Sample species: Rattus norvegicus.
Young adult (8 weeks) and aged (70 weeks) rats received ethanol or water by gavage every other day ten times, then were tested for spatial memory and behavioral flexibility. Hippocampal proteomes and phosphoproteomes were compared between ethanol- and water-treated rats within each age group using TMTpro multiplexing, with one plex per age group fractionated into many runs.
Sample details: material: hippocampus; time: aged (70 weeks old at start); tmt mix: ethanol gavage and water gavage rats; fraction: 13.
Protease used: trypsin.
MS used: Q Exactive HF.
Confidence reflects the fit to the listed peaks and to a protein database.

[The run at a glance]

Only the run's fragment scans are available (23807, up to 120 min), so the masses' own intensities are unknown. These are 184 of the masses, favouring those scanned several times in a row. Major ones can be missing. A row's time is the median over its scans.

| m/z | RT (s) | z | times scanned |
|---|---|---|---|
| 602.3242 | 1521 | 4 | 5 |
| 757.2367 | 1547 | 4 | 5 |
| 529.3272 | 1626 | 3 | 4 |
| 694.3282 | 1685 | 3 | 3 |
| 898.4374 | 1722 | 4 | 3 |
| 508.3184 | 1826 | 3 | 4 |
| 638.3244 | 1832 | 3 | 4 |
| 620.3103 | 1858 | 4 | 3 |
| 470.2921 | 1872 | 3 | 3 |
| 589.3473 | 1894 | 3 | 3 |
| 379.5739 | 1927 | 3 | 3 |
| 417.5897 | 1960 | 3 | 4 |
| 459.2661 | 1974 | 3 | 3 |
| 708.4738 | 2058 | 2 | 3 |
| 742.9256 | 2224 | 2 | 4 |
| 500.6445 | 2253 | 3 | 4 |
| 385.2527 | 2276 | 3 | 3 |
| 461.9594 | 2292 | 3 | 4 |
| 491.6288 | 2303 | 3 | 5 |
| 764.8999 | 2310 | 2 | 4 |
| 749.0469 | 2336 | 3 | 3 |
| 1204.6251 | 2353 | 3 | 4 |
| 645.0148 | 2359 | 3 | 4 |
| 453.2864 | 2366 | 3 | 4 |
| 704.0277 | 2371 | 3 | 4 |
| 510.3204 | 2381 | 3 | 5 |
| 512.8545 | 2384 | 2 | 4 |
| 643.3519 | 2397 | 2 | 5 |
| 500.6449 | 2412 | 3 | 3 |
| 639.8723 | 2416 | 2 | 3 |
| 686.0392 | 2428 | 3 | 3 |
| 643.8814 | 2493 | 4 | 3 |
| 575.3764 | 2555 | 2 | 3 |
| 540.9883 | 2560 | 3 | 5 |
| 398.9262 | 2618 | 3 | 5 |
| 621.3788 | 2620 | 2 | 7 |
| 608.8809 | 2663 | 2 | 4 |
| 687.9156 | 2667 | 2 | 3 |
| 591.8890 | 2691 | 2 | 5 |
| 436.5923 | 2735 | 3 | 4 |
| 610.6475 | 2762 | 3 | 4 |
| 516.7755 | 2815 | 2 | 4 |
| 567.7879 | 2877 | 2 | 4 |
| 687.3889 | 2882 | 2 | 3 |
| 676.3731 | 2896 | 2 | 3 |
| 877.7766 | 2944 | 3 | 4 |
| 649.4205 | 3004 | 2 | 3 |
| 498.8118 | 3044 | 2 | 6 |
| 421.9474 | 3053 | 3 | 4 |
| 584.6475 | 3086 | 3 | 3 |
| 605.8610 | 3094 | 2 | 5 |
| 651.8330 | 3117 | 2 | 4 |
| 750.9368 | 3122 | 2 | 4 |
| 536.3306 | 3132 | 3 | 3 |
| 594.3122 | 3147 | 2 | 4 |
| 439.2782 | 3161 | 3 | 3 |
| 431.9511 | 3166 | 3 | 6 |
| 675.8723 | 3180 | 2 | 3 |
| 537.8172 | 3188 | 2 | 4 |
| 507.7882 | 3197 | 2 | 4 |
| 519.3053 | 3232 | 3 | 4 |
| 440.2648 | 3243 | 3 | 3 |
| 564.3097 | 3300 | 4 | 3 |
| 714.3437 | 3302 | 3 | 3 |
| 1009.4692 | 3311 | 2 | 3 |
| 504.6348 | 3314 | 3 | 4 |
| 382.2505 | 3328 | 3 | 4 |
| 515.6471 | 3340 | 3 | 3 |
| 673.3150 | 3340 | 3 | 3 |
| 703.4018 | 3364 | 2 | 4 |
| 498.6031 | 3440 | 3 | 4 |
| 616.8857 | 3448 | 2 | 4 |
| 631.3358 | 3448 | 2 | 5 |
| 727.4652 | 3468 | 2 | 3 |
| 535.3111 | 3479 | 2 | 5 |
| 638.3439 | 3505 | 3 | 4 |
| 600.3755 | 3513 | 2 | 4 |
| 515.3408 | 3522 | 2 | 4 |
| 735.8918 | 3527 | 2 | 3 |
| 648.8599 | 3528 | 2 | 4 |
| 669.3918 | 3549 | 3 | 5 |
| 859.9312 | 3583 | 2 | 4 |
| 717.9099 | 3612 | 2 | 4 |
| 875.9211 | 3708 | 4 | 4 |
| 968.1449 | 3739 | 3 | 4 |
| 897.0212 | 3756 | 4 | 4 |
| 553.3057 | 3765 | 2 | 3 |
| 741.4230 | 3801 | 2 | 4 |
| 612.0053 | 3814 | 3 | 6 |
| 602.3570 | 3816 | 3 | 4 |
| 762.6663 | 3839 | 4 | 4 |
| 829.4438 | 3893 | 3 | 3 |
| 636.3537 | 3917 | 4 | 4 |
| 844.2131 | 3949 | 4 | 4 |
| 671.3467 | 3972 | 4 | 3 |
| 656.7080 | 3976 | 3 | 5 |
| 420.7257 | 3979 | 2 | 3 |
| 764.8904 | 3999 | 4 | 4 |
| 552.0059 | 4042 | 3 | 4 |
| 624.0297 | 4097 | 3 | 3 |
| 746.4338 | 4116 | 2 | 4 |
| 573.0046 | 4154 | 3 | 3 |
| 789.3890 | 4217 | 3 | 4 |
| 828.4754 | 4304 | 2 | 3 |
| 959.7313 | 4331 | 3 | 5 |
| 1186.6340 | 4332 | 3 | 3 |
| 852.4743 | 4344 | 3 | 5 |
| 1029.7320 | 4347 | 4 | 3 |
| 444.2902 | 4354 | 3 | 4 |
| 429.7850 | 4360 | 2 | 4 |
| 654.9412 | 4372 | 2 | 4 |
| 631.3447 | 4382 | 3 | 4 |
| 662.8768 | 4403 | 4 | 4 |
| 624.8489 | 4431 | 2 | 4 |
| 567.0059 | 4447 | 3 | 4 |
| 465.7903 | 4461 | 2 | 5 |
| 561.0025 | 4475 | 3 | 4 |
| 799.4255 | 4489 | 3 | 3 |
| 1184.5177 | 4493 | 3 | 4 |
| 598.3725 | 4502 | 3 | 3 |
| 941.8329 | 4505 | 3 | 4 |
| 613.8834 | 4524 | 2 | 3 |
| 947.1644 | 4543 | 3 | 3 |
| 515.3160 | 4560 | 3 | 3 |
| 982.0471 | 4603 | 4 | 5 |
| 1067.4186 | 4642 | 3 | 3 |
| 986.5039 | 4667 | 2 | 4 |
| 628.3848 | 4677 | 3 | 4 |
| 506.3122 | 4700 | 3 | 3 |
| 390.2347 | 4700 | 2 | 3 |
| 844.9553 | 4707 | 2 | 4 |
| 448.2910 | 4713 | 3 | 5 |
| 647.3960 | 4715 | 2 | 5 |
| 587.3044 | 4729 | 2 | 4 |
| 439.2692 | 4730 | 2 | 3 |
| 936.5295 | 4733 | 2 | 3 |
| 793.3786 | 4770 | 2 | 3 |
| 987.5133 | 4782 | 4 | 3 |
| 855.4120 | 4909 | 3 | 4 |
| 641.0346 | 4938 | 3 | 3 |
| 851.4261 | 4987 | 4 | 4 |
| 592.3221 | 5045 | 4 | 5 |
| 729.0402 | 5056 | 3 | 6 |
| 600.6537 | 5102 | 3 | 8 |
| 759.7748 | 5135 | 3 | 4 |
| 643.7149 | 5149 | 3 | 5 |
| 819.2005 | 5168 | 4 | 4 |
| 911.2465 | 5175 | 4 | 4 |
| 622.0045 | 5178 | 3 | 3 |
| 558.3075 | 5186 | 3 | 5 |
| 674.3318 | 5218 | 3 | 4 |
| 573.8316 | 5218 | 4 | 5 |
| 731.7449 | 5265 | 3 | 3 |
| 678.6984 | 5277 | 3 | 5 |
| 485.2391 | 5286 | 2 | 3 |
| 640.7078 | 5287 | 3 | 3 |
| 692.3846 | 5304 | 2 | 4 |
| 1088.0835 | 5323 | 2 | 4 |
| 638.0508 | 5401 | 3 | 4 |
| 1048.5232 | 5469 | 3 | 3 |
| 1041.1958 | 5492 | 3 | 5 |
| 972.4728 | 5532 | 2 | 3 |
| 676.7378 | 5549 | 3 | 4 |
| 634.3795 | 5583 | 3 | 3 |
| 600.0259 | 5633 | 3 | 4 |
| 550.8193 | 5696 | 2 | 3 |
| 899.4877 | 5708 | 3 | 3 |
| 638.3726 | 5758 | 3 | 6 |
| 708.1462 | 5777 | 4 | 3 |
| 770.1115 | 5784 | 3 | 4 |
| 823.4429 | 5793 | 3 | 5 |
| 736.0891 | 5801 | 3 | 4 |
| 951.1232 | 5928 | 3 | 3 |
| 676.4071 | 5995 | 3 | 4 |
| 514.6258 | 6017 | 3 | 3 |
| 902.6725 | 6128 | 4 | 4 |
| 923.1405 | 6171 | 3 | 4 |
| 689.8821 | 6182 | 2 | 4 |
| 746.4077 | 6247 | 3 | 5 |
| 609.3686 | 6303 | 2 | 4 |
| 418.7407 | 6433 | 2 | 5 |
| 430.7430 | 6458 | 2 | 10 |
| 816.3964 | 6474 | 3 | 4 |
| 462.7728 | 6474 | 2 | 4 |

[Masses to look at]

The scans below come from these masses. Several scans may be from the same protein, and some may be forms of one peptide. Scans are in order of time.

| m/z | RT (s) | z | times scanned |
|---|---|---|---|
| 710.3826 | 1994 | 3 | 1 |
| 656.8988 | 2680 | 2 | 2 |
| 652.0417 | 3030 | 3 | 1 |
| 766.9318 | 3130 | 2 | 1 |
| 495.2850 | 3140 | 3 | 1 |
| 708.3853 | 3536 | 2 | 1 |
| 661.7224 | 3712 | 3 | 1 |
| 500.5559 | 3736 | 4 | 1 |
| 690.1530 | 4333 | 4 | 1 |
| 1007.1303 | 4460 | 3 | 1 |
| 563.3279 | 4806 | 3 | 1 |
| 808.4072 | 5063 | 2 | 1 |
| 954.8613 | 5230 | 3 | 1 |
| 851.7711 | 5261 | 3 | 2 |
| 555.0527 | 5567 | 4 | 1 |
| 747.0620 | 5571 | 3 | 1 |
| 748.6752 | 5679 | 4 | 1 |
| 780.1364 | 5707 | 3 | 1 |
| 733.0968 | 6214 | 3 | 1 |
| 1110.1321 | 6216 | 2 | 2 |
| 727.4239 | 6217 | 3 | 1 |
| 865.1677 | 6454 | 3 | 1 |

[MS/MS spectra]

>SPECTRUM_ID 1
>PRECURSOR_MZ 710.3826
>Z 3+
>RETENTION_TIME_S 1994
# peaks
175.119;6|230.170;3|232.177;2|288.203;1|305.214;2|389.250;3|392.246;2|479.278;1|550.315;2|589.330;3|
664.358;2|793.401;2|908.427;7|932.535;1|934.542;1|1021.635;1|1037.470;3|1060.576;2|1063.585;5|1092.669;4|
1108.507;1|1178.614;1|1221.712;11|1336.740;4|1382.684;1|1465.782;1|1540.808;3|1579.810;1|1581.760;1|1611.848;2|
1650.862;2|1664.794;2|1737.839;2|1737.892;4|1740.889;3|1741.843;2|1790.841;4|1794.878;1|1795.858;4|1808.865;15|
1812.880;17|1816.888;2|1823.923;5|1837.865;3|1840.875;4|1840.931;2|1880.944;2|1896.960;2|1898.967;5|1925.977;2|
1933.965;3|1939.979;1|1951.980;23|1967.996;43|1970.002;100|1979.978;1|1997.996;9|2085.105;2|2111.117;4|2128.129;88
Fragment matches:
y1: 175.12
y2: 288.20
y3: 389.25
y5: 589.33
y6: 1021.64
y7: 1092.67
y8: 1221.71
y9: 1336.74
y10: 1465.78
y11: 1579.81
y12: 1650.86
y13: 1737.89
b1: 392.25
b2: 479.28
b3: 550.32
b4: 664.36
b5: 793.40
b6: 908.43
b7: 1037.47
b8: 1108.51
b9: 1540.81
b10: 1611.85
b11: 1740.89
b12-H2O: 1823.92
whole tag: 305.21
What it could be:
* [TMTpro]-SSANEDEAK[TMTpro]AETIR | 99%
Source protein: Synapsin-2 (Syn2, Q63537)

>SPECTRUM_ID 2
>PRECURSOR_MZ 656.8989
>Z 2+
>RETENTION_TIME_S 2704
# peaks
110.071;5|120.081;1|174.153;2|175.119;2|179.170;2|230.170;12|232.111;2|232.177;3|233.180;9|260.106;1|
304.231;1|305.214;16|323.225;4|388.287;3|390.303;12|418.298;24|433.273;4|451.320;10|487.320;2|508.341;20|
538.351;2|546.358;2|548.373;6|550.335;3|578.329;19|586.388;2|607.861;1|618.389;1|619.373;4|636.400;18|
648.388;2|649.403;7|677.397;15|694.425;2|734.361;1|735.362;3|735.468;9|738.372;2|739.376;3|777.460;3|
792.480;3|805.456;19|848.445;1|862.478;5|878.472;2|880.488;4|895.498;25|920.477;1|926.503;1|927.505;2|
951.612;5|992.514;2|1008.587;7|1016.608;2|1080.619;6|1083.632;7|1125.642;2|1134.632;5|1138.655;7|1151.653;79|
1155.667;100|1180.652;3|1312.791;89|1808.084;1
Fragment matches:
y1: 451.32
y2: 508.34
y3: 636.40
y6: 895.50
b1: 418.30
b4: 677.40
b5: 805.46
b6: 862.48
y3-H2O: 618.39
y3-NH3: 619.37
y6-NH3: 878.47
a1: 390.30
a4: 649.40
a5: 777.46
parent-NH3++: 648.39
parent: 1312.79
internal-GMA: 260.11
whole tag: 305.21
What it could be:
* [TMTpro]-LGMAQGK[TMTpro] | 25%

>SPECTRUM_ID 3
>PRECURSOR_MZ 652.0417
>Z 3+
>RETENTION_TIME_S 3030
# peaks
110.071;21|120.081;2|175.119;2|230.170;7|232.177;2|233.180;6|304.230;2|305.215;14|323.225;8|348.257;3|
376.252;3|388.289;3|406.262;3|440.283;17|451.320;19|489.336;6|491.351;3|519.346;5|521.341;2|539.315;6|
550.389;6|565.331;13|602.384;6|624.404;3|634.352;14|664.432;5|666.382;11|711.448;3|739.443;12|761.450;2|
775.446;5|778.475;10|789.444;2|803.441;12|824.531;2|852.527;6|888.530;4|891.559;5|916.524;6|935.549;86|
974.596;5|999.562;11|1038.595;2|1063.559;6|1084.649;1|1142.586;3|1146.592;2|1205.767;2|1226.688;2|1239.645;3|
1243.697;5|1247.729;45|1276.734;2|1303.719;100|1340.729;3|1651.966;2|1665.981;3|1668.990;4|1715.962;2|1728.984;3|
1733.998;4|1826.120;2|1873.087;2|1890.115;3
Fragment matches:
y1: 451.32
y2: 550.39
y3: 664.43
y4: 778.48
y5: 891.56
y6: 1038.60
b1: 406.26
b2: 519.35
b3: 666.38
b4: 803.44
b5: 916.52
b6: 1063.56
y4-NH3: 761.45
y6-CH4SO: 974.60
b3-CH4SO: 602.38
b4-CH4SO: 739.44
b5-CH4SO: 852.53
b6-CH4SO: 999.56
b8-CH4SO: 1226.69
b9-CH4SO: 1340.73
a2: 491.35
a4: 775.45
a5: 888.53
immonium H: 110.07
whole tag: 305.22
What it could be:
* [TMTpro]-TIM[Oxidation]HLM[Oxidation]INNVK[TMTpro] | 99%
Source protein: Dynamin-3 (Dnm3, Q08877)

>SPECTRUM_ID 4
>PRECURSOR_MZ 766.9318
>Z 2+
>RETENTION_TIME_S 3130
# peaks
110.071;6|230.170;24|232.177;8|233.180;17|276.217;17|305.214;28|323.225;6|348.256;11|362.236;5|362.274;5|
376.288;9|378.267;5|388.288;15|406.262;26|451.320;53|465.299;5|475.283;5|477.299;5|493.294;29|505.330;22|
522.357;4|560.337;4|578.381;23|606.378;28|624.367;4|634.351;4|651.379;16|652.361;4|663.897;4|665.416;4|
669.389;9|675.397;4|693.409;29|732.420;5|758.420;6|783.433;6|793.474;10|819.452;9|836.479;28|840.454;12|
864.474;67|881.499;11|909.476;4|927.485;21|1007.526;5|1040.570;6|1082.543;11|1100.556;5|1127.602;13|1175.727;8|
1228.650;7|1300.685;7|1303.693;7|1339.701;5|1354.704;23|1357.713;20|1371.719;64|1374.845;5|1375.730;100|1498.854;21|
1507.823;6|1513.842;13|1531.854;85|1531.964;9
Fragment matches:
y1: 451.32
y2: 669.39
y3: 783.43
y4: 840.45
y5: 927.49
y6: 1040.57
y7: 1127.60
b1: 406.26
b2: 493.29
b3: 606.38
b4: 693.41
b6: 864.47
b7: 1082.54
y2-H2O: 651.38
y2-NH3: 652.36
y5-H2O: 909.48
b2-H2O: 475.28
b4-H2O: 675.40
b5-H2O: 732.42
a1: 378.27
a2: 465.30
a3: 578.38
a4: 665.42
a6: 836.48
parent-NH3++: 758.42
whole tag: 305.21
What it could be:
* [TMTpro]-TSISGNW[Dioxidation]K[TMTpro] | 90%
Source protein: Synapsin-2 (Syn2, Q63537) (or a close relative)

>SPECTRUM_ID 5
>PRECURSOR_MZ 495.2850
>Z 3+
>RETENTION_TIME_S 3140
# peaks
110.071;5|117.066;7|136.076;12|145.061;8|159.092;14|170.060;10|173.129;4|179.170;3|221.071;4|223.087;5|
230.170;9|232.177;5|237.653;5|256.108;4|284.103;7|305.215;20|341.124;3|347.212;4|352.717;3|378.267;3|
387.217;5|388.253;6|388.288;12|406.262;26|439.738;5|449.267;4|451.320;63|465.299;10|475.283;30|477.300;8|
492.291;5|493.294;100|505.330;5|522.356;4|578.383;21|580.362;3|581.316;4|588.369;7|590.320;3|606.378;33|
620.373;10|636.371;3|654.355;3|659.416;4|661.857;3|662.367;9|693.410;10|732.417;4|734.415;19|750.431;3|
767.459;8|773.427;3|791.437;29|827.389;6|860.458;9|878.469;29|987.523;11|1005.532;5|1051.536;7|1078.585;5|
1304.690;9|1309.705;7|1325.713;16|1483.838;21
Against scan 4, this peptide measures about 49.02 Da lighter. Recurring here: that scan's b1, b2, b3, b4 and y1. Moved by the same mass: scan 4's y3 to 734.42, y4 to 791.44, y5 to 878.47, y7 to 1078.59.
Fragment matches:
y1: 451.32
y3: 734.42
y4: 791.44
y5: 878.47
y5++: 439.74
y7: 1078.59
b1: 406.26
b2: 493.29
b3: 606.38
b4: 693.41
b5: 750.43
y2-NH3: 620.37
y4-H2O: 773.43
y5-H2O: 860.46
b2-H2O: 475.28
b3-H2O: 588.37
b5-H2O: 732.42
a1: 378.27
a2: 465.30
a3: 578.38
parent: 1483.84
internal-SG-CO: 117.07
internal-SG: 145.06
internal-N[Ammonia-loss]W-CO: 256.11
internal-N[Ammonia-loss]W: 284.10
internal-GN[Ammonia-loss]W: 341.12
immonium W: 159.09
whole tag: 305.22
What it could be:
* [TMTpro]-TSISGN[Ammonia-loss]WK[TMTpro] | 60%
Source protein: Synapsin-2 (Syn2, Q63537) (or a close relative), if the peptide is right

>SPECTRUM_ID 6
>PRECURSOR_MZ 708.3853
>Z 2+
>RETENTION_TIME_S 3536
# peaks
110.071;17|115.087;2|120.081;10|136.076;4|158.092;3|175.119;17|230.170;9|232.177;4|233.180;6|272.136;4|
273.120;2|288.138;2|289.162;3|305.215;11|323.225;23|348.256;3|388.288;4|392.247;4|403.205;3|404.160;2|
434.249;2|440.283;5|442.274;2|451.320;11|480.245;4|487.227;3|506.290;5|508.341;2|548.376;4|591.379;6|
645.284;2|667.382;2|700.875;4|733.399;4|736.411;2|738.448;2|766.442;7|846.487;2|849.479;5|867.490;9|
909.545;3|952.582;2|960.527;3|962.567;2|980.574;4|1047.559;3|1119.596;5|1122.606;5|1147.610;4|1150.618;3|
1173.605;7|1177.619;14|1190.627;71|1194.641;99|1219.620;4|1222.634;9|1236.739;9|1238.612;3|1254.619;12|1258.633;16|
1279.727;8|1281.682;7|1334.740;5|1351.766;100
Fragment matches:
y1: 175.12
y2: 289.16
b1: 392.25
b2: 506.29
b4: 766.44
b5: 867.49
b6: 980.57
y1-NH3: 158.09
y2-NH3: 272.14
y6-CH4SO: 733.40
y7-CH4SO: 846.49
y8-CH4SO: 960.53
b5-H2O: 849.48
b6-H2O: 962.57
a3: 591.38
a4: 738.45
a6: 952.58
immonium F: 120.08
whole tag: 305.22
What it could be:
* [TMTpro]-SNIFTLM[Oxidation]NR | 90%
Source protein: ArfGAP with GTPase domain, ankyrin repeat and PH domain 3 (Agap3, A0ABK0LL23)

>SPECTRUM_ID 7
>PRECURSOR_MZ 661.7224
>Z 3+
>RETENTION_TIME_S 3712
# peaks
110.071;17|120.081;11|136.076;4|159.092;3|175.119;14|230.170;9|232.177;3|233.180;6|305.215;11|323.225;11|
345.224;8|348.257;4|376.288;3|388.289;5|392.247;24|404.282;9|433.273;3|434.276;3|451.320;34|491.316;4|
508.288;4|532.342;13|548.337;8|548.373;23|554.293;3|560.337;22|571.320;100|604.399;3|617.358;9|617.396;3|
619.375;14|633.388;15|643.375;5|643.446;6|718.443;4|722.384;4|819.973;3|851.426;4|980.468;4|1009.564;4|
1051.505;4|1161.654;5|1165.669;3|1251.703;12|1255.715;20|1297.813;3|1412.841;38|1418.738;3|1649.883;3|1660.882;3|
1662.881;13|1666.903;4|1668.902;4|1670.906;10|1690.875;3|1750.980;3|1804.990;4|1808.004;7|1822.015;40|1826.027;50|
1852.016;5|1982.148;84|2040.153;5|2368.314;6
Fragment matches:
y1: 175.12
y3: 345.22
y5: 571.32
b1: 404.28
b2: 491.32
b3: 604.40
b4: 718.44
b6: 1297.81
b7: 1412.84
b9++: 819.97
y5-NH3: 554.29
a1: 376.29
immonium F: 120.08
whole tag: 305.22
What it could be:
* [TMTpro]-VSLNFK[TMTpro]DPEAVR | 99%
Source protein: U6 small nuclear RNA (adenine-(43)-N(6))-methyltransferase (Mettl16, D3Z9M1)
Probable co-eluting peptide: [TMTpro]-GSVAPSQAEEVDVFSR, charge 3, m/z 661.34; its peaks: y4 508.29, b3 548.34, b4 619.38, y6 722.38, y7 851.43, y8 980.47, y9 1051.51

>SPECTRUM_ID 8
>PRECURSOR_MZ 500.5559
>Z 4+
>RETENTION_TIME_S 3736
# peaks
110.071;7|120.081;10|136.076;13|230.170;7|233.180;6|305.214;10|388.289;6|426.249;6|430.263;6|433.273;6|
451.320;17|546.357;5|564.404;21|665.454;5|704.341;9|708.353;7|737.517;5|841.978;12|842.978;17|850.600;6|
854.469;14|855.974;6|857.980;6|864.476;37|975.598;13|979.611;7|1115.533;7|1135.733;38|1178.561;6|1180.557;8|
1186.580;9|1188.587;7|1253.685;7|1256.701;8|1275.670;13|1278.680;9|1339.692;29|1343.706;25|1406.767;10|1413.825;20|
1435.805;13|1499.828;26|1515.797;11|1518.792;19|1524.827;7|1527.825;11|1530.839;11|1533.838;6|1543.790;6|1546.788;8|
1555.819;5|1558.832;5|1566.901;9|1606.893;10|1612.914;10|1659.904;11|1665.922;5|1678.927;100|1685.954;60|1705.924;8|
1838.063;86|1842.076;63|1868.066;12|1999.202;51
Fragment matches:
y1: 451.32
y2: 564.40
y4: 864.48
b1: 737.52
b2: 850.60
b5: 1135.73
b7: 1435.81
parent: 1999.20
immonium Y: 136.08
whole tag: 305.21
What it could be:
* [TMTpro]-K[TMTpro]ILGDYDIK[TMTpro] with a sodium ion in place of a proton (+21.982 Da); the site is not settled | 40%
Source protein: Synapsin-2 (Syn2, Q63537), if the peptide is right

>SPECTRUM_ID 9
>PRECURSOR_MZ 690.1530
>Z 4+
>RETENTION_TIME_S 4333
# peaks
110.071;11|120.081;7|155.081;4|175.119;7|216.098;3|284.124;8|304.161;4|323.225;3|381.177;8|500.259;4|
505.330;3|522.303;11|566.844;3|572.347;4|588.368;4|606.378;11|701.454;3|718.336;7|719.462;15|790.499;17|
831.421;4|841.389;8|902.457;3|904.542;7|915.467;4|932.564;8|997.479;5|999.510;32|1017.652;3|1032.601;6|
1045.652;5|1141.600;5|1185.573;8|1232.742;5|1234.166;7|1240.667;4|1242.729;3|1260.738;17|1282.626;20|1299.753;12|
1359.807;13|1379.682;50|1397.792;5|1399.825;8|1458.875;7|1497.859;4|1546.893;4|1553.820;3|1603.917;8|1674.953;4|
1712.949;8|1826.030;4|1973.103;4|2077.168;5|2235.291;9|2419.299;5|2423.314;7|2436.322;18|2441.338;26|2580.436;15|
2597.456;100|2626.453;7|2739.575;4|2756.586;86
Fragment matches:
y1: 175.12
y4: 522.30
y10: 1497.86
y12: 1712.95
y13: 1826.03
y14: 1973.10
b5: 932.56
b6: 1045.65
b7++: 566.84
b8: 1260.74
b9: 1359.81
b10: 1458.88
b2-NH3: 572.35
b8-H2O: 1242.73
a6: 1017.65
a8: 1232.74
immonium F: 120.08
What it could be:
* [TMTpro]-RQPVFISQVVTEK[TMTpro]DFLSR | 90%
Source protein: Protein transport protein Sec31A (Sec31a, Q9Z2Q1)

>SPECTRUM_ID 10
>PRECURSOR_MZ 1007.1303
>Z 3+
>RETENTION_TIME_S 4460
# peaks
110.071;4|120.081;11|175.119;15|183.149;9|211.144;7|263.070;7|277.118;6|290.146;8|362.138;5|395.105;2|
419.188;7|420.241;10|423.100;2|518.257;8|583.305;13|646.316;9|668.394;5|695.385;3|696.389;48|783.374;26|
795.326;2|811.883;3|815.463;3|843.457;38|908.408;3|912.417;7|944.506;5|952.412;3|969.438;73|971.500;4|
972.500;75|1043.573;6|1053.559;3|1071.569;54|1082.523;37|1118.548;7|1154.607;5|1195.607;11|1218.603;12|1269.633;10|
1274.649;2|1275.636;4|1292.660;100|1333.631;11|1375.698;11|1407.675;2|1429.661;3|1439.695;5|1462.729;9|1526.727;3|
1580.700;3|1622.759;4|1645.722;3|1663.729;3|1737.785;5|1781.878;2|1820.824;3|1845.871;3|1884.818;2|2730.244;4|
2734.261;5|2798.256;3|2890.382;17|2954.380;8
Fragment matches:
y1: 175.12
y2: 290.15
y3: 419.19
y4: 518.26
y5: 646.32
y6: 783.37
y7: 912.42
y8: 969.44
y9: 1082.52
y10: 1195.61
y11: 1292.66
y12: 1439.70
y13: 1526.73
b1: 420.24
b2: 583.31
b3: 696.39
b4: 843.46
b5: 972.50
b6: 1071.57
b7: 1218.60
b8: 1333.63
b10: 1580.70
b20: 2730.24
y8-NH3: 952.41
y11-H2O: 1274.65
y11-NH3: 1275.64
y12-CH4SO: 1375.70
y13-CH4SO: 1462.73
y14-CH4SO: 1622.76
y15-CH4SO: 1737.79
y16-CH4SO: 1884.82
b6-H2O: 1053.56
b7-CH4SO: 1154.61
b8-CH4SO: 1269.63
b9-CH4SO: 1429.66
b11-CH4SO: 1663.73
a3: 668.39
a4: 815.46
a5: 944.51
a6: 1043.57
internal-PL-CO: 183.15
internal-PL: 211.14
internal-M[Oxidation]D: 263.07
internal-FE: 277.12
internal-VM[Oxidation]D: 362.14
internal-C[Carbamidomethyl]SM[Oxidation]: 395.11
internal-M[Oxidation]DC[Carbamidomethyl]: 423.10
immonium H: 110.07
immonium F: 120.08
What it could be:
* [TMTpro]-DYIFEVM[Oxidation]DC[Carbamidomethyl]SM[Oxidation]PLIGEHQVEDR | 99%
Source protein: Synapsin-2 (Syn2, Q63537)

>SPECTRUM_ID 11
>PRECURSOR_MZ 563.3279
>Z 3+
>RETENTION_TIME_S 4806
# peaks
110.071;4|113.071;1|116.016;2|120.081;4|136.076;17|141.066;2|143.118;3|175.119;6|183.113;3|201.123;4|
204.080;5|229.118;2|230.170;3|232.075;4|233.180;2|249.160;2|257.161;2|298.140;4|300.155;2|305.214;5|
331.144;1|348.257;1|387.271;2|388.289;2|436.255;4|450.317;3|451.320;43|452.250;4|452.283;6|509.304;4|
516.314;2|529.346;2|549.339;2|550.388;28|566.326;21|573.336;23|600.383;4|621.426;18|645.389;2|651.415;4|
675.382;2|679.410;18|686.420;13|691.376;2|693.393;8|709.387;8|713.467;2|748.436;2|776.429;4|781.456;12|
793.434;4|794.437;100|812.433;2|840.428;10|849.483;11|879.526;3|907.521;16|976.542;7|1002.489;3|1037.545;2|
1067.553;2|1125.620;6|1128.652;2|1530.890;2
Fragment matches:
y1: 451.32
y2: 550.39
y3: 621.43
y4: 781.46
b1: 452.28
b2: 509.30
b3: 566.33
b4: 679.41
b5: 794.44
b6: 907.52
b7: 1067.55
b5-H2O: 776.43
a4: 651.42
a6: 879.53
internal-LD-CO: 201.12
internal-C[Carbamidomethyl]A-CO: 204.08
internal-LD: 229.12
internal-C[Carbamidomethyl]A: 232.08
internal-C[Carbamidomethyl]AV: 331.14
immonium F: 120.08
whole tag: 305.21
What it could be:
* [TMTpro]-FGGLDIC[Carbamidomethyl]AVK[TMTpro] | 99%
Source protein: Synapsin-2 (Syn2, Q63537) (or a close relative)

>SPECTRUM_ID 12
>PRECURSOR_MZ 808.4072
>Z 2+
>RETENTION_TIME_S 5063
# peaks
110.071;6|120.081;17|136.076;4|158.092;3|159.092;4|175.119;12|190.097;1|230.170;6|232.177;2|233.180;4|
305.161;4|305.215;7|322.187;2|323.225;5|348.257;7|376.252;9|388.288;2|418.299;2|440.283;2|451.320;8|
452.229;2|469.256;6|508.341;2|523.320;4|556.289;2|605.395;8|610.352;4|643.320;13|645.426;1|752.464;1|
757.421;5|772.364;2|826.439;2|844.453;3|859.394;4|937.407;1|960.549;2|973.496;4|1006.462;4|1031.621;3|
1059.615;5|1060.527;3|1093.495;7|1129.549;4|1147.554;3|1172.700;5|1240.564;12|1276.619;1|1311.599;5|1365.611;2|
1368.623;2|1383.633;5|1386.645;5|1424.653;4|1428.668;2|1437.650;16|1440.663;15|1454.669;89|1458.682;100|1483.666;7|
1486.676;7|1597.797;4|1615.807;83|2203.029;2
Fragment matches:
y1: 175.12
y2: 322.19
y3: 469.26
y4: 556.29
y5: 643.32
y6: 772.36
y7: 859.39
y8: 1006.46
y9: 1093.50
y10: 1240.56
b1: 376.25
b2: 523.32
b3: 610.35
b4: 757.42
b5: 844.45
b6: 973.50
b7: 1060.53
b8: 1147.55
y1-NH3: 158.09
y2-NH3: 305.16
y3-NH3: 452.23
b5-H2O: 826.44
b8-H2O: 1129.55
b9-H2O: 1276.62
a1: 348.26
parent: 1615.81
immonium F: 120.08
whole tag: 305.22
What it could be:
* [TMTpro]-AFSFSESSFFR | 99%
Source protein: Synapsin-2 (Syn2, Q63537)

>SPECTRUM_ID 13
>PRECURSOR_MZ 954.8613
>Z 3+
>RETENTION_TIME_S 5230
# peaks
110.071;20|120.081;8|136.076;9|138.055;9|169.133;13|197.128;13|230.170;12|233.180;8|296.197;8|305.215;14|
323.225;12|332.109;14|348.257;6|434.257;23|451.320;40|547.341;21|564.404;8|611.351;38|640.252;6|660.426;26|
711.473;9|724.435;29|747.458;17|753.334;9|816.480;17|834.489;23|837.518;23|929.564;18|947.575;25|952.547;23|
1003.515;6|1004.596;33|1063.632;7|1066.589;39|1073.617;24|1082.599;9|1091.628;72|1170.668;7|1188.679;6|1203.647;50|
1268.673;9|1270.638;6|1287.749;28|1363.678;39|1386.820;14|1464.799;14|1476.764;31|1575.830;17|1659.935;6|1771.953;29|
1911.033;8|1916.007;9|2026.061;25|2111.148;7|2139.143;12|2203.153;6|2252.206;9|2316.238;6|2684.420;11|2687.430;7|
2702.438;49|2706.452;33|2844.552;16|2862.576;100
Fragment matches:
y1: 451.32
y2: 611.35
y3: 724.44
y4: 837.52
y5: 952.55
y6: 1066.59
y7: 1203.65
y8: 1363.68
y9: 1476.76
y10: 1575.83
y12: 1771.95
y14: 1916.01
y17: 2203.15
y18: 2316.24
b1: 434.26
b2: 547.34
b3: 660.43
b4: 747.46
b5: 834.49
b6: 947.58
b7: 1004.60
b8: 1091.63
b9: 1188.68
b10: 1287.75
b11: 1386.82
b13: 1659.94
b15: 1911.03
b16: 2026.06
b17: 2139.14
b5-H2O: 816.48
b6-H2O: 929.56
b8-H2O: 1073.62
b9-H2O: 1170.67
a8: 1063.63
a17: 2111.15
parent: 2862.58
internal-PV-CO: 169.13
internal-PV: 197.13
internal-PVV: 296.20
immonium H: 110.07
whole tag: 305.22
What it could be:
* [TMTpro]-EILSSLGSPVVLC[Carbamidomethyl]HNDLLC[Carbamidomethyl]K[TMTpro] | 99%
Source protein: ethanolamine kinase (Etnk1, A6IMX1)

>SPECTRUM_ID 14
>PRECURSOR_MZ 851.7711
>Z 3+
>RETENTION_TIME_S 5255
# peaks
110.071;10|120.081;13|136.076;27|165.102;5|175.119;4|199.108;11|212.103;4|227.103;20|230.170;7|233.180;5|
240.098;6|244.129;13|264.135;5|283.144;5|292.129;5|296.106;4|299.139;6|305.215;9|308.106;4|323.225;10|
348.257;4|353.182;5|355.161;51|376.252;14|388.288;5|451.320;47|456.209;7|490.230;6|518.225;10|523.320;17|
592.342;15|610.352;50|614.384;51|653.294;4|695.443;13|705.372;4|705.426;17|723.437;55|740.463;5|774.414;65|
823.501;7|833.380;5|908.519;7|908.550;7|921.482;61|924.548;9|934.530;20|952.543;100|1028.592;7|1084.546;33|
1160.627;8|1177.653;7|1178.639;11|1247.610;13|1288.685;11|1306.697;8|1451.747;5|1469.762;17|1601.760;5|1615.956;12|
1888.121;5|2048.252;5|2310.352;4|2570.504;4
Fragment matches:
y1: 451.32
y2: 614.38
y3: 774.41
y4: 921.48
y5: 1084.55
y6: 1247.61
y9: 1601.76
b1: 376.25
b2: 523.32
b3: 610.35
b4: 723.44
b6: 952.54
b8: 1178.64
b9: 1306.70
b10: 1469.76
b3-H2O: 592.34
b4-H2O: 705.43
b6-H2O: 934.53
b8-H2O: 1160.63
b9-H2O: 1288.69
b10-H2O: 1451.75
a1: 348.26
a4: 695.44
a6: 924.55
internal-TP: 199.11
internal-PE: 227.10
internal-QY-CO: 264.14
internal-QY: 292.13
internal-FC[Carbamidomethyl]: 308.11
internal-PEQ: 355.16
internal-QTPE: 456.21
internal-PEQY: 518.23
immonium F: 120.08
immonium Y: 136.08
whole tag: 305.22
What it could be:
* [TMTpro]-AFSIQTPEQYYFC[Carbamidomethyl]YK[TMTpro] | 99%
Source protein: Tyrosine-protein phosphatase non-receptor type 9 (Ptpn9, Q641Z2)

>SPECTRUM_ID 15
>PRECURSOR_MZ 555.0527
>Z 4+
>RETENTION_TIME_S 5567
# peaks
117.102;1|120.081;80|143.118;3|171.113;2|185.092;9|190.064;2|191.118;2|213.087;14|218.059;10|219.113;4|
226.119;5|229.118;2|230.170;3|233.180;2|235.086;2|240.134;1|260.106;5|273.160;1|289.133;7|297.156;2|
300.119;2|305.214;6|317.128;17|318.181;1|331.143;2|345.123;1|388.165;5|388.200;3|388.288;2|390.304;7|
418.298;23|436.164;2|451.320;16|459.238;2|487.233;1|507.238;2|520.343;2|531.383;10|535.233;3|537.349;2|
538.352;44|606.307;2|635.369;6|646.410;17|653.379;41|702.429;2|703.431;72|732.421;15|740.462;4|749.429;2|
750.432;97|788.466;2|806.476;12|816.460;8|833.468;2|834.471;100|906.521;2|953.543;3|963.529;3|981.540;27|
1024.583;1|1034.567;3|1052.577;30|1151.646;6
Fragment matches:
y1: 451.32
y2: 538.35
y3: 653.38
y4: 750.43
y6: 906.52
b1: 418.30
b2: 531.38
b3: 646.41
b4: 703.43
b5: 834.47
b6: 981.54
b7: 1052.58
b8: 1151.65
y2-H2O: 520.34
y3-H2O: 635.37
y4-H2O: 732.42
b5-H2O: 816.46
b6-H2O: 963.53
b7-H2O: 1034.57
a1: 390.30
a5: 806.48
a6: 953.54
a7: 1024.58
internal-AV-CO: 143.12
internal-AV: 171.11
internal-PD-CO: 185.09
internal-C[Carbamidomethyl]G-CO: 190.06
internal-FA-CO: 191.12
internal-PD: 213.09
internal-C[Carbamidomethyl]G: 218.06
internal-FA: 219.11
internal-LD: 229.12
internal-VC[Carbamidomethyl]: 260.11
internal-PDS: 300.12
internal-VC[Carbamidomethyl]G: 317.13
internal-FAV: 318.18
internal-AVC[Carbamidomethyl]: 331.14
internal-AVC[Carbamidomethyl]G: 388.17
immonium F: 120.08
whole tag: 305.21
What it could be:
* [TMTpro]-ILDGMFAVC[Carbamidomethyl]GVPDSK[TMTpro] | 99%
Source protein: Histidine--tRNA ligase, cytoplasmic (Hars1, Q4QQV4)

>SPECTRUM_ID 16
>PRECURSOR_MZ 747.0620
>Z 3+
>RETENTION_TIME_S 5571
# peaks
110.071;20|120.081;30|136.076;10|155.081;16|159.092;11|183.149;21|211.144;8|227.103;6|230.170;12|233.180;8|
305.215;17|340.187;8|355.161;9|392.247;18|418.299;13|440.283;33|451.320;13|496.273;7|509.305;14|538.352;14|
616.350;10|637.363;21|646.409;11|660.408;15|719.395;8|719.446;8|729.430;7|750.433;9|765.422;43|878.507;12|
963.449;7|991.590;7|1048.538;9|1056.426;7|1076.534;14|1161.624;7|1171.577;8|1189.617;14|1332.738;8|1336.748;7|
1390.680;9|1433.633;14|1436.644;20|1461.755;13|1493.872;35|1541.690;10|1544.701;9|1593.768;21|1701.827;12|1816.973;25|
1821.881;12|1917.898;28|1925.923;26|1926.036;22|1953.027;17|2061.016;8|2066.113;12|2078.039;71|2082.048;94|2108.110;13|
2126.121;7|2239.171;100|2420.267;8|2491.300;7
Fragment matches: none
What it could be: unknown

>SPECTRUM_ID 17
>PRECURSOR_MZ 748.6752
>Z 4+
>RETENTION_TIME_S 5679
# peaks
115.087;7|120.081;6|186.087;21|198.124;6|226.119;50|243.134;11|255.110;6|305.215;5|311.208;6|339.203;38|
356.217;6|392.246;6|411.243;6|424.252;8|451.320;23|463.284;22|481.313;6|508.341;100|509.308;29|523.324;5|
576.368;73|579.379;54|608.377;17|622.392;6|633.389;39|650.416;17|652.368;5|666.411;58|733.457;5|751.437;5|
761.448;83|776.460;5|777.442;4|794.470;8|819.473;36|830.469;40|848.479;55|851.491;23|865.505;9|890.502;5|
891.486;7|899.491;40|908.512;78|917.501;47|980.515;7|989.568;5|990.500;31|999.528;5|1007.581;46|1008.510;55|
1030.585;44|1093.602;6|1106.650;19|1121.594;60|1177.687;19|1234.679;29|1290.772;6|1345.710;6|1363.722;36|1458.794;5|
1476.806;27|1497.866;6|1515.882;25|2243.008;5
Fragment matches:
y1: 451.32
y2: 508.34
y3: 579.38
y4: 666.41
y5: 794.47
y6: 851.49
y7: 908.51
y8: 1007.58
y9: 1106.65
y10: 1177.69
y11: 1290.77
y13: 1515.88
b1: 392.25
b2: 463.28
b3: 576.37
b4: 633.39
b5: 761.45
b6: 848.48
b7: 1008.51
b8: 1121.59
b9: 1234.68
b10: 1363.72
b11: 1476.81
y5-H2O: 776.46
y5-NH3: 777.44
y7-H2O: 890.50
y7-NH3: 891.49
y8-H2O: 989.57
y13-H2O: 1497.87
b6-H2O: 830.47
b7-H2O: 990.50
b10-H2O: 1345.71
b11-H2O: 1458.79
a5: 733.46
a7: 980.52
a8: 1093.60
internal-GQ: 186.09
internal-PQ-CO: 198.12
internal-PQ: 226.12
internal-LE: 243.13
internal-LPQ: 339.20
internal-LLE: 356.22
internal-PQIAV: 509.31
internal-PQIAVV: 608.38
whole tag: 305.22
What it could be:
* [TMTpro]-SALGQSC[Carbamidomethyl]LLELPQIAVVGGQSAGK[TMTpro] | 99%
Source protein: Dynamin-3 (Dnm3, Q08877)

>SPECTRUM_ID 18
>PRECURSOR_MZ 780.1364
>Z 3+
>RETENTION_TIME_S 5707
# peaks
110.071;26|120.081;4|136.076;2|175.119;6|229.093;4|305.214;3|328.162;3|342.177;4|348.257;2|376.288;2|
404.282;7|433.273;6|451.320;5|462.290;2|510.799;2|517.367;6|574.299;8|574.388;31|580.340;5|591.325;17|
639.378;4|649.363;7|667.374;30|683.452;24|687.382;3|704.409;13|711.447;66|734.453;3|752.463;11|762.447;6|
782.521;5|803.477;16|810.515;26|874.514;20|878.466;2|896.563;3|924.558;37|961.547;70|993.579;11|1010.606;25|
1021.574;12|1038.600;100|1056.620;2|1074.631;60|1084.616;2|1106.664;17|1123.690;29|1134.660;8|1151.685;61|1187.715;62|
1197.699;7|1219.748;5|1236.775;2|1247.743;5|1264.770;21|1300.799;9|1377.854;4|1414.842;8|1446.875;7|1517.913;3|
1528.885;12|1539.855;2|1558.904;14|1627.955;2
Fragment matches:
y1: 175.12
y5: 591.33
y6: 704.41
y7: 803.48
y8: 874.51
y9: 961.55
y10: 1074.63
y11: 1187.72
y12: 1300.80
y13: 1414.84
y14: 1528.89
y15: 1627.96
b1: 404.28
b2: 517.37
b3: 574.39
b4: 711.45
b5: 810.52
b6: 924.56
b7: 1038.60
b8: 1151.69
b9: 1264.77
b10: 1377.85
y5-NH3: 574.30
y6-NH3: 687.38
y10-H2O: 1056.62
b7-NH3: 1021.57
b7-H2O++: 510.80
b8-NH3: 1134.66
b9-NH3: 1247.74
b11-H2O: 1446.88
b12-H2O: 1517.91
a1: 376.29
a4: 683.45
a5: 782.52
a6: 896.56
a7: 1010.61
a8: 1123.69
a9: 1236.78
internal-NN: 229.09
internal-VNN: 328.16
internal-NNI: 342.18
immonium H: 110.07
immonium F: 120.08
whole tag: 305.21
What it could be:
* [TMTpro]-VLGHVNNILISAVLPTAFR | 99%
Source protein: Ganglioside-induced differentiation-associated protein 1 (Gdap1, D4A5X7)

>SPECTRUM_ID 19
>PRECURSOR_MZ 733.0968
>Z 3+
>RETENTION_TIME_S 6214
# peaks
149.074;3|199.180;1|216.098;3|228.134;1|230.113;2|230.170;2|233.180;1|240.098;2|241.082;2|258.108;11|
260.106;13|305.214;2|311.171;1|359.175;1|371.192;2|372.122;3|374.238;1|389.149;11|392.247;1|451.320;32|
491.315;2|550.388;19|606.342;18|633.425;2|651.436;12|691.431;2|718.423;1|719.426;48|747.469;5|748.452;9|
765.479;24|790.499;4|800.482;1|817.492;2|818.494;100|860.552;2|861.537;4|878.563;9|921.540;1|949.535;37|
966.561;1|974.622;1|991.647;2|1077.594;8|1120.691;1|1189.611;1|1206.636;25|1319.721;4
Fragment matches:
y1: 451.32
y2: 550.39
y3: 651.44
y4: 765.48
y5: 878.56
y6: 991.65
y7: 1120.69
b1: 392.25
b2: 491.32
b3: 606.34
b4: 719.43
b5: 818.49
b6: 949.54
b7: 1077.59
b8: 1206.64
b9: 1319.72
y3-H2O: 633.43
y4-H2O: 747.47
y4-NH3: 748.45
y4-H2O++: 374.24
y5-H2O: 860.55
y5-NH3: 861.54
y6-NH3: 974.62
b5-H2O: 800.48
b8-NH3: 1189.61
a4: 691.43
a5: 790.50
a6: 921.54
internal-NT: 216.10
internal-IN: 228.13
internal-QE-CO: 230.11
internal-QE-H2O: 240.10
internal-QE: 258.11
internal-MQ: 260.11
internal-VMQ: 359.18
internal-QEL: 371.19
internal-MQE: 389.15
whole tag: 305.21
What it could be:
* [TMTpro]-SVDLVMQELINTVK[TMTpro] | 99%
Source protein: Dynamin-3 (Dnm3, Q08877)

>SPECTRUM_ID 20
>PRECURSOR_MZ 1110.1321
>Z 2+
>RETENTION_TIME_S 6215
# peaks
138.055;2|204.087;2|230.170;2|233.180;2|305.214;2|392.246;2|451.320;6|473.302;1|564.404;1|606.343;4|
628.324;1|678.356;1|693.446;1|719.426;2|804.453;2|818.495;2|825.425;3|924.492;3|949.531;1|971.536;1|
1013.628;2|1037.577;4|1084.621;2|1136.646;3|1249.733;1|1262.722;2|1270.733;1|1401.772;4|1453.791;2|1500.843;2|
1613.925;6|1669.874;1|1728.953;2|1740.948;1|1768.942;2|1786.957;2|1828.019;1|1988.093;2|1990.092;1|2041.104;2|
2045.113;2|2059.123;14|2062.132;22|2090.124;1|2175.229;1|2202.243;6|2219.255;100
Against scan 19, the neutral mass is about 21.98 Da heavier. Shared peaks include that scan's b1, b3, b4, b5, b6 and y1.
Fragment matches:
y1: 451.32
y8: 1270.73
y9: 1401.77
y10: 1500.84
y11: 1613.93
y12: 1728.95
y13: 1828.02
b1: 392.25
b3: 606.34
b4: 719.43
b5: 818.50
b6: 949.53
b12: 1669.87
b13: 1768.94
b2-H2O: 473.30
a13: 1740.95
parent: 2219.26
whole tag: 305.21
What it could be:
* [TMTpro]-SVDLVMQELINTVK[TMTpro] and a sodium ion in place of a proton (+21.982 Da), position not fixed by the fragments | 90%
Source protein: Dynamin-3 (Dnm3, Q08877)

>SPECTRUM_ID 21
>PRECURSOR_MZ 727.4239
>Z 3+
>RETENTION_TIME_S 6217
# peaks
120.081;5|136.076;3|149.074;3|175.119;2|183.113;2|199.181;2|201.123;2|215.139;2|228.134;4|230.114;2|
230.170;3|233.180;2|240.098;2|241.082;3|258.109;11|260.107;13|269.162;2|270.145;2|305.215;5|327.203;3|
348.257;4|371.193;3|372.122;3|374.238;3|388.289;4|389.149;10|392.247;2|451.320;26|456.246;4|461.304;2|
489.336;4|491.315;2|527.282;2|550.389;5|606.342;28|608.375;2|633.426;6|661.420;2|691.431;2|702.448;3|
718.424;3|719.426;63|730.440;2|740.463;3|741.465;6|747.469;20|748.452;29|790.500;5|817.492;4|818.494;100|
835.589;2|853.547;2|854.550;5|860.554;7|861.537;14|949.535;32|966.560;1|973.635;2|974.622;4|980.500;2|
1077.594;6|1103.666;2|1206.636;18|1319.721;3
Relative to scan 19, this peptide measures about 17.02 Da lighter. Shared peaks include that scan's b4, b5, b6, b7, b8, b9, y1 and y2. Shifted by that mass: scan 19's y4 to 748.45, y5 to 861.54, y6 to 974.62, y7 to 1103.67.
Fragment matches:
y1: 451.32
y2: 550.39
y4: 748.45
y5: 861.54
y6: 974.62
y7: 1103.67
b1: 392.25
b2: 491.32
b3: 606.34
b4: 719.43
b5: 818.49
b6: 949.54
b7: 1077.59
b8: 1206.64
b9: 1319.72
y3-H2O: 633.43
y4-H2O: 730.44
a4: 691.43
a5: 790.50
internal-TV-H2O: 183.11
internal-TV: 201.12
internal-QE-CO: 230.11
internal-QE-H2O: 240.10
internal-QE: 258.11
internal-MQ: 260.11
internal-QEL: 371.19
internal-MQE: 389.15
whole tag: 305.22
What it could be:
* [TMTpro]-SVDLVMQELIN[Ammonia-loss]TVK[TMTpro] | 75%
Source protein: Dynamin-3 (Dnm3, Q08877), if the peptide is right

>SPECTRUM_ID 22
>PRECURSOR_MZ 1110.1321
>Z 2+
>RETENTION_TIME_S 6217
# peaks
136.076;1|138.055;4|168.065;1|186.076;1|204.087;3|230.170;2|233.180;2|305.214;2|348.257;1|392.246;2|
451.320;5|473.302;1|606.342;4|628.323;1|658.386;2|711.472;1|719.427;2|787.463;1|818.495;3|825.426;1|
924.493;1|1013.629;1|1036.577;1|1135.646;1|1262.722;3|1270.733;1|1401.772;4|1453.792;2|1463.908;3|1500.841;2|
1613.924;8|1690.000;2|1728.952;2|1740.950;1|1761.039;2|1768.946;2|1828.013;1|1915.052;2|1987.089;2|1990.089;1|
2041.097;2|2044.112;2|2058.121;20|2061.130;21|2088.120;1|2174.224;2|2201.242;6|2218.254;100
Same neutral mass and time as scan 20, whose b5, b13, y8, y9, y10, y11, y12 and y13 recur. So this is probably the same peptide, though this scan can't settle it alone.
Fragment matches: none
What it could be: not identified

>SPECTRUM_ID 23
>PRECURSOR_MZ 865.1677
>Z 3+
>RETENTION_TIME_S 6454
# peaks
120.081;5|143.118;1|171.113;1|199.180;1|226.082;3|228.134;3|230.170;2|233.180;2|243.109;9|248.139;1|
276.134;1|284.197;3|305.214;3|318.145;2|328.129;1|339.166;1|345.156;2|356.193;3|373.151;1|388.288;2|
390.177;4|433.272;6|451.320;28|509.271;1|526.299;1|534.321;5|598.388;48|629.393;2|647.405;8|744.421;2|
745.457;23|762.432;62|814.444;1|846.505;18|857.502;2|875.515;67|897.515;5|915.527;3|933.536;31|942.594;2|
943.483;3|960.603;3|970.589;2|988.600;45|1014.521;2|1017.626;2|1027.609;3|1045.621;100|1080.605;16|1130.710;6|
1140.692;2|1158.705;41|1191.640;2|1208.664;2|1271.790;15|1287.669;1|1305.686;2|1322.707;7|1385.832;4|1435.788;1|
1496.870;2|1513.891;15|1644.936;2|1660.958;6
Fragment matches:
y1: 451.32
y2: 598.39
y3: 745.46
y4: 846.51
y5: 933.54
y6: 1080.61
y7: 1208.66
y8: 1322.71
y9: 1435.79
b1: 433.27
b2: 534.32
b3: 647.41
b4: 762.43
b5: 875.52
b6: 988.60
b7: 1045.62
b8: 1158.71
b9: 1271.79
b10: 1385.83
b11: 1513.89
b12: 1660.96
y5-H2O: 915.53
y7-NH3: 1191.64
y8-NH3: 1305.69
b3-H2O: 629.39
b4-H2O: 744.42
b5-H2O: 857.50
b6-H2O: 970.59
b7-H2O: 1027.61
b8-H2O: 1140.69
b11-NH3: 1496.87
a6: 960.60
a7: 1017.63
a8: 1130.71
internal-LG-CO: 143.12
internal-LG: 171.11
internal-IN: 228.13
internal-NQ: 243.11
internal-QF-CO: 248.14
internal-QF: 276.13
internal-LLG: 284.20
internal-INQ: 356.19
internal-NQF: 390.18
immonium F: 120.08
whole tag: 305.21
What it could be:
* [TMTpro]-QTLDLLGLINQFSTFFK[TMTpro] | 99%
Source protein: G-protein coupled receptor 37-like 1 (Gpr37l1, Q9QYC5)

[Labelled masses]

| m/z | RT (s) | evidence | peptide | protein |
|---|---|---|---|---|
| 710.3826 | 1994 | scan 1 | [TMTpro]-SSANEDEAK[TMTpro]AETIR | Syn2 |
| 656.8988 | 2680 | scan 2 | [TMTpro]-LGMAQGK[TMTpro] (only a guess) | - |
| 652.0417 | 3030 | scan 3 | [TMTpro]-TIM[Oxidation]HLM[Oxidation]INNVK[TMTpro] | Dnm3 |
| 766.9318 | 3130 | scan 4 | [TMTpro]-TSISGNW[Dioxidation]K[TMTpro] | Syn2 (or a close relative) |
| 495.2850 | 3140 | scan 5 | [TMTpro]-TSISGN[Ammonia-loss]WK[TMTpro] (uncertain) | Syn2 (or a close relative), if the peptide is right |
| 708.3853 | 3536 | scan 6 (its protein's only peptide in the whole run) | [TMTpro]-SNIFTLM[Oxidation]NR | Agap3 (rests on one peptide) |
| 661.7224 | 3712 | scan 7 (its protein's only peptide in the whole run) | [TMTpro]-VSLNFK[TMTpro]DPEAVR | Mettl16 (rests on one peptide) |
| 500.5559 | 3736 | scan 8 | [TMTpro]-K[TMTpro]ILGDYDIK[TMTpro] with a sodium ion in place of a proton (+21.982 Da) (unlocalised) (only a guess) | Syn2, if the peptide is right |
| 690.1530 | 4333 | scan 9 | [TMTpro]-RQPVFISQVVTEK[TMTpro]DFLSR | Sec31a |
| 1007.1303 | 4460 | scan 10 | [TMTpro]-DYIFEVM[Oxidation]DC[Carbamidomethyl]SM[Oxidation]PLIGEHQVEDR | Syn2 |
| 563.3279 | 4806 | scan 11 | [TMTpro]-FGGLDIC[Carbamidomethyl]AVK[TMTpro] | Syn2 (or a close relative) |
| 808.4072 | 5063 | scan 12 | [TMTpro]-AFSFSESSFFR | Syn2 |
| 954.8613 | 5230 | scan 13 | [TMTpro]-EILSSLGSPVVLC[Carbamidomethyl]HNDLLC[Carbamidomethyl]K[TMTpro] | Etnk1 |
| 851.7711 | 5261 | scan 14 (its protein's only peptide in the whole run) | [TMTpro]-AFSIQTPEQYYFC[Carbamidomethyl]YK[TMTpro] | Ptpn9 (rests on one peptide) |
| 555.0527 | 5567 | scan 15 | [TMTpro]-ILDGMFAVC[Carbamidomethyl]GVPDSK[TMTpro] | Hars1 |
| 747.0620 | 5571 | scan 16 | not assigned | - |
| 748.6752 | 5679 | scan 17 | [TMTpro]-SALGQSC[Carbamidomethyl]LLELPQIAVVGGQSAGK[TMTpro] | Dnm3 |
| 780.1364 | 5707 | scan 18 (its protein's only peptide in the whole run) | [TMTpro]-VLGHVNNILISAVLPTAFR | Gdap1 (rests on one peptide) |
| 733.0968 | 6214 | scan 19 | [TMTpro]-SVDLVMQELINTVK[TMTpro] | Dnm3 |
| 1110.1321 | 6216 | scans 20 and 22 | [TMTpro]-SVDLVMQELINTVK[TMTpro] + a sodium ion in place of a proton (+21.982 Da) (site open) | Dnm3 |
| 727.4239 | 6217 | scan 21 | [TMTpro]-SVDLVMQELIN[Ammonia-loss]TVK[TMTpro] (uncertain) | Dnm3, if the peptide is right |
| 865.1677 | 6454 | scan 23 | [TMTpro]-QTLDLLGLINQFSTFFK[TMTpro] | Gpr37l1 |

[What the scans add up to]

- Scans 1, 4, 10, 11 and 12: 5 peptides of Synapsin-2 (Syn2, Q63537). These scans cover residues 330-337, 365-374, 383-404 and 550-574 of its 586 residues. 2 of the peptides could also come from a close relative. Scans 5 and 8 may belong here too.
- Scans 3, 17, 19 and 20: 3 peptides of Dynamin-3 (Dnm3, Q08877). These scans cover residues 21-44, 427-440 and 684-694 of its 869 residues. Scan 21 may belong here too.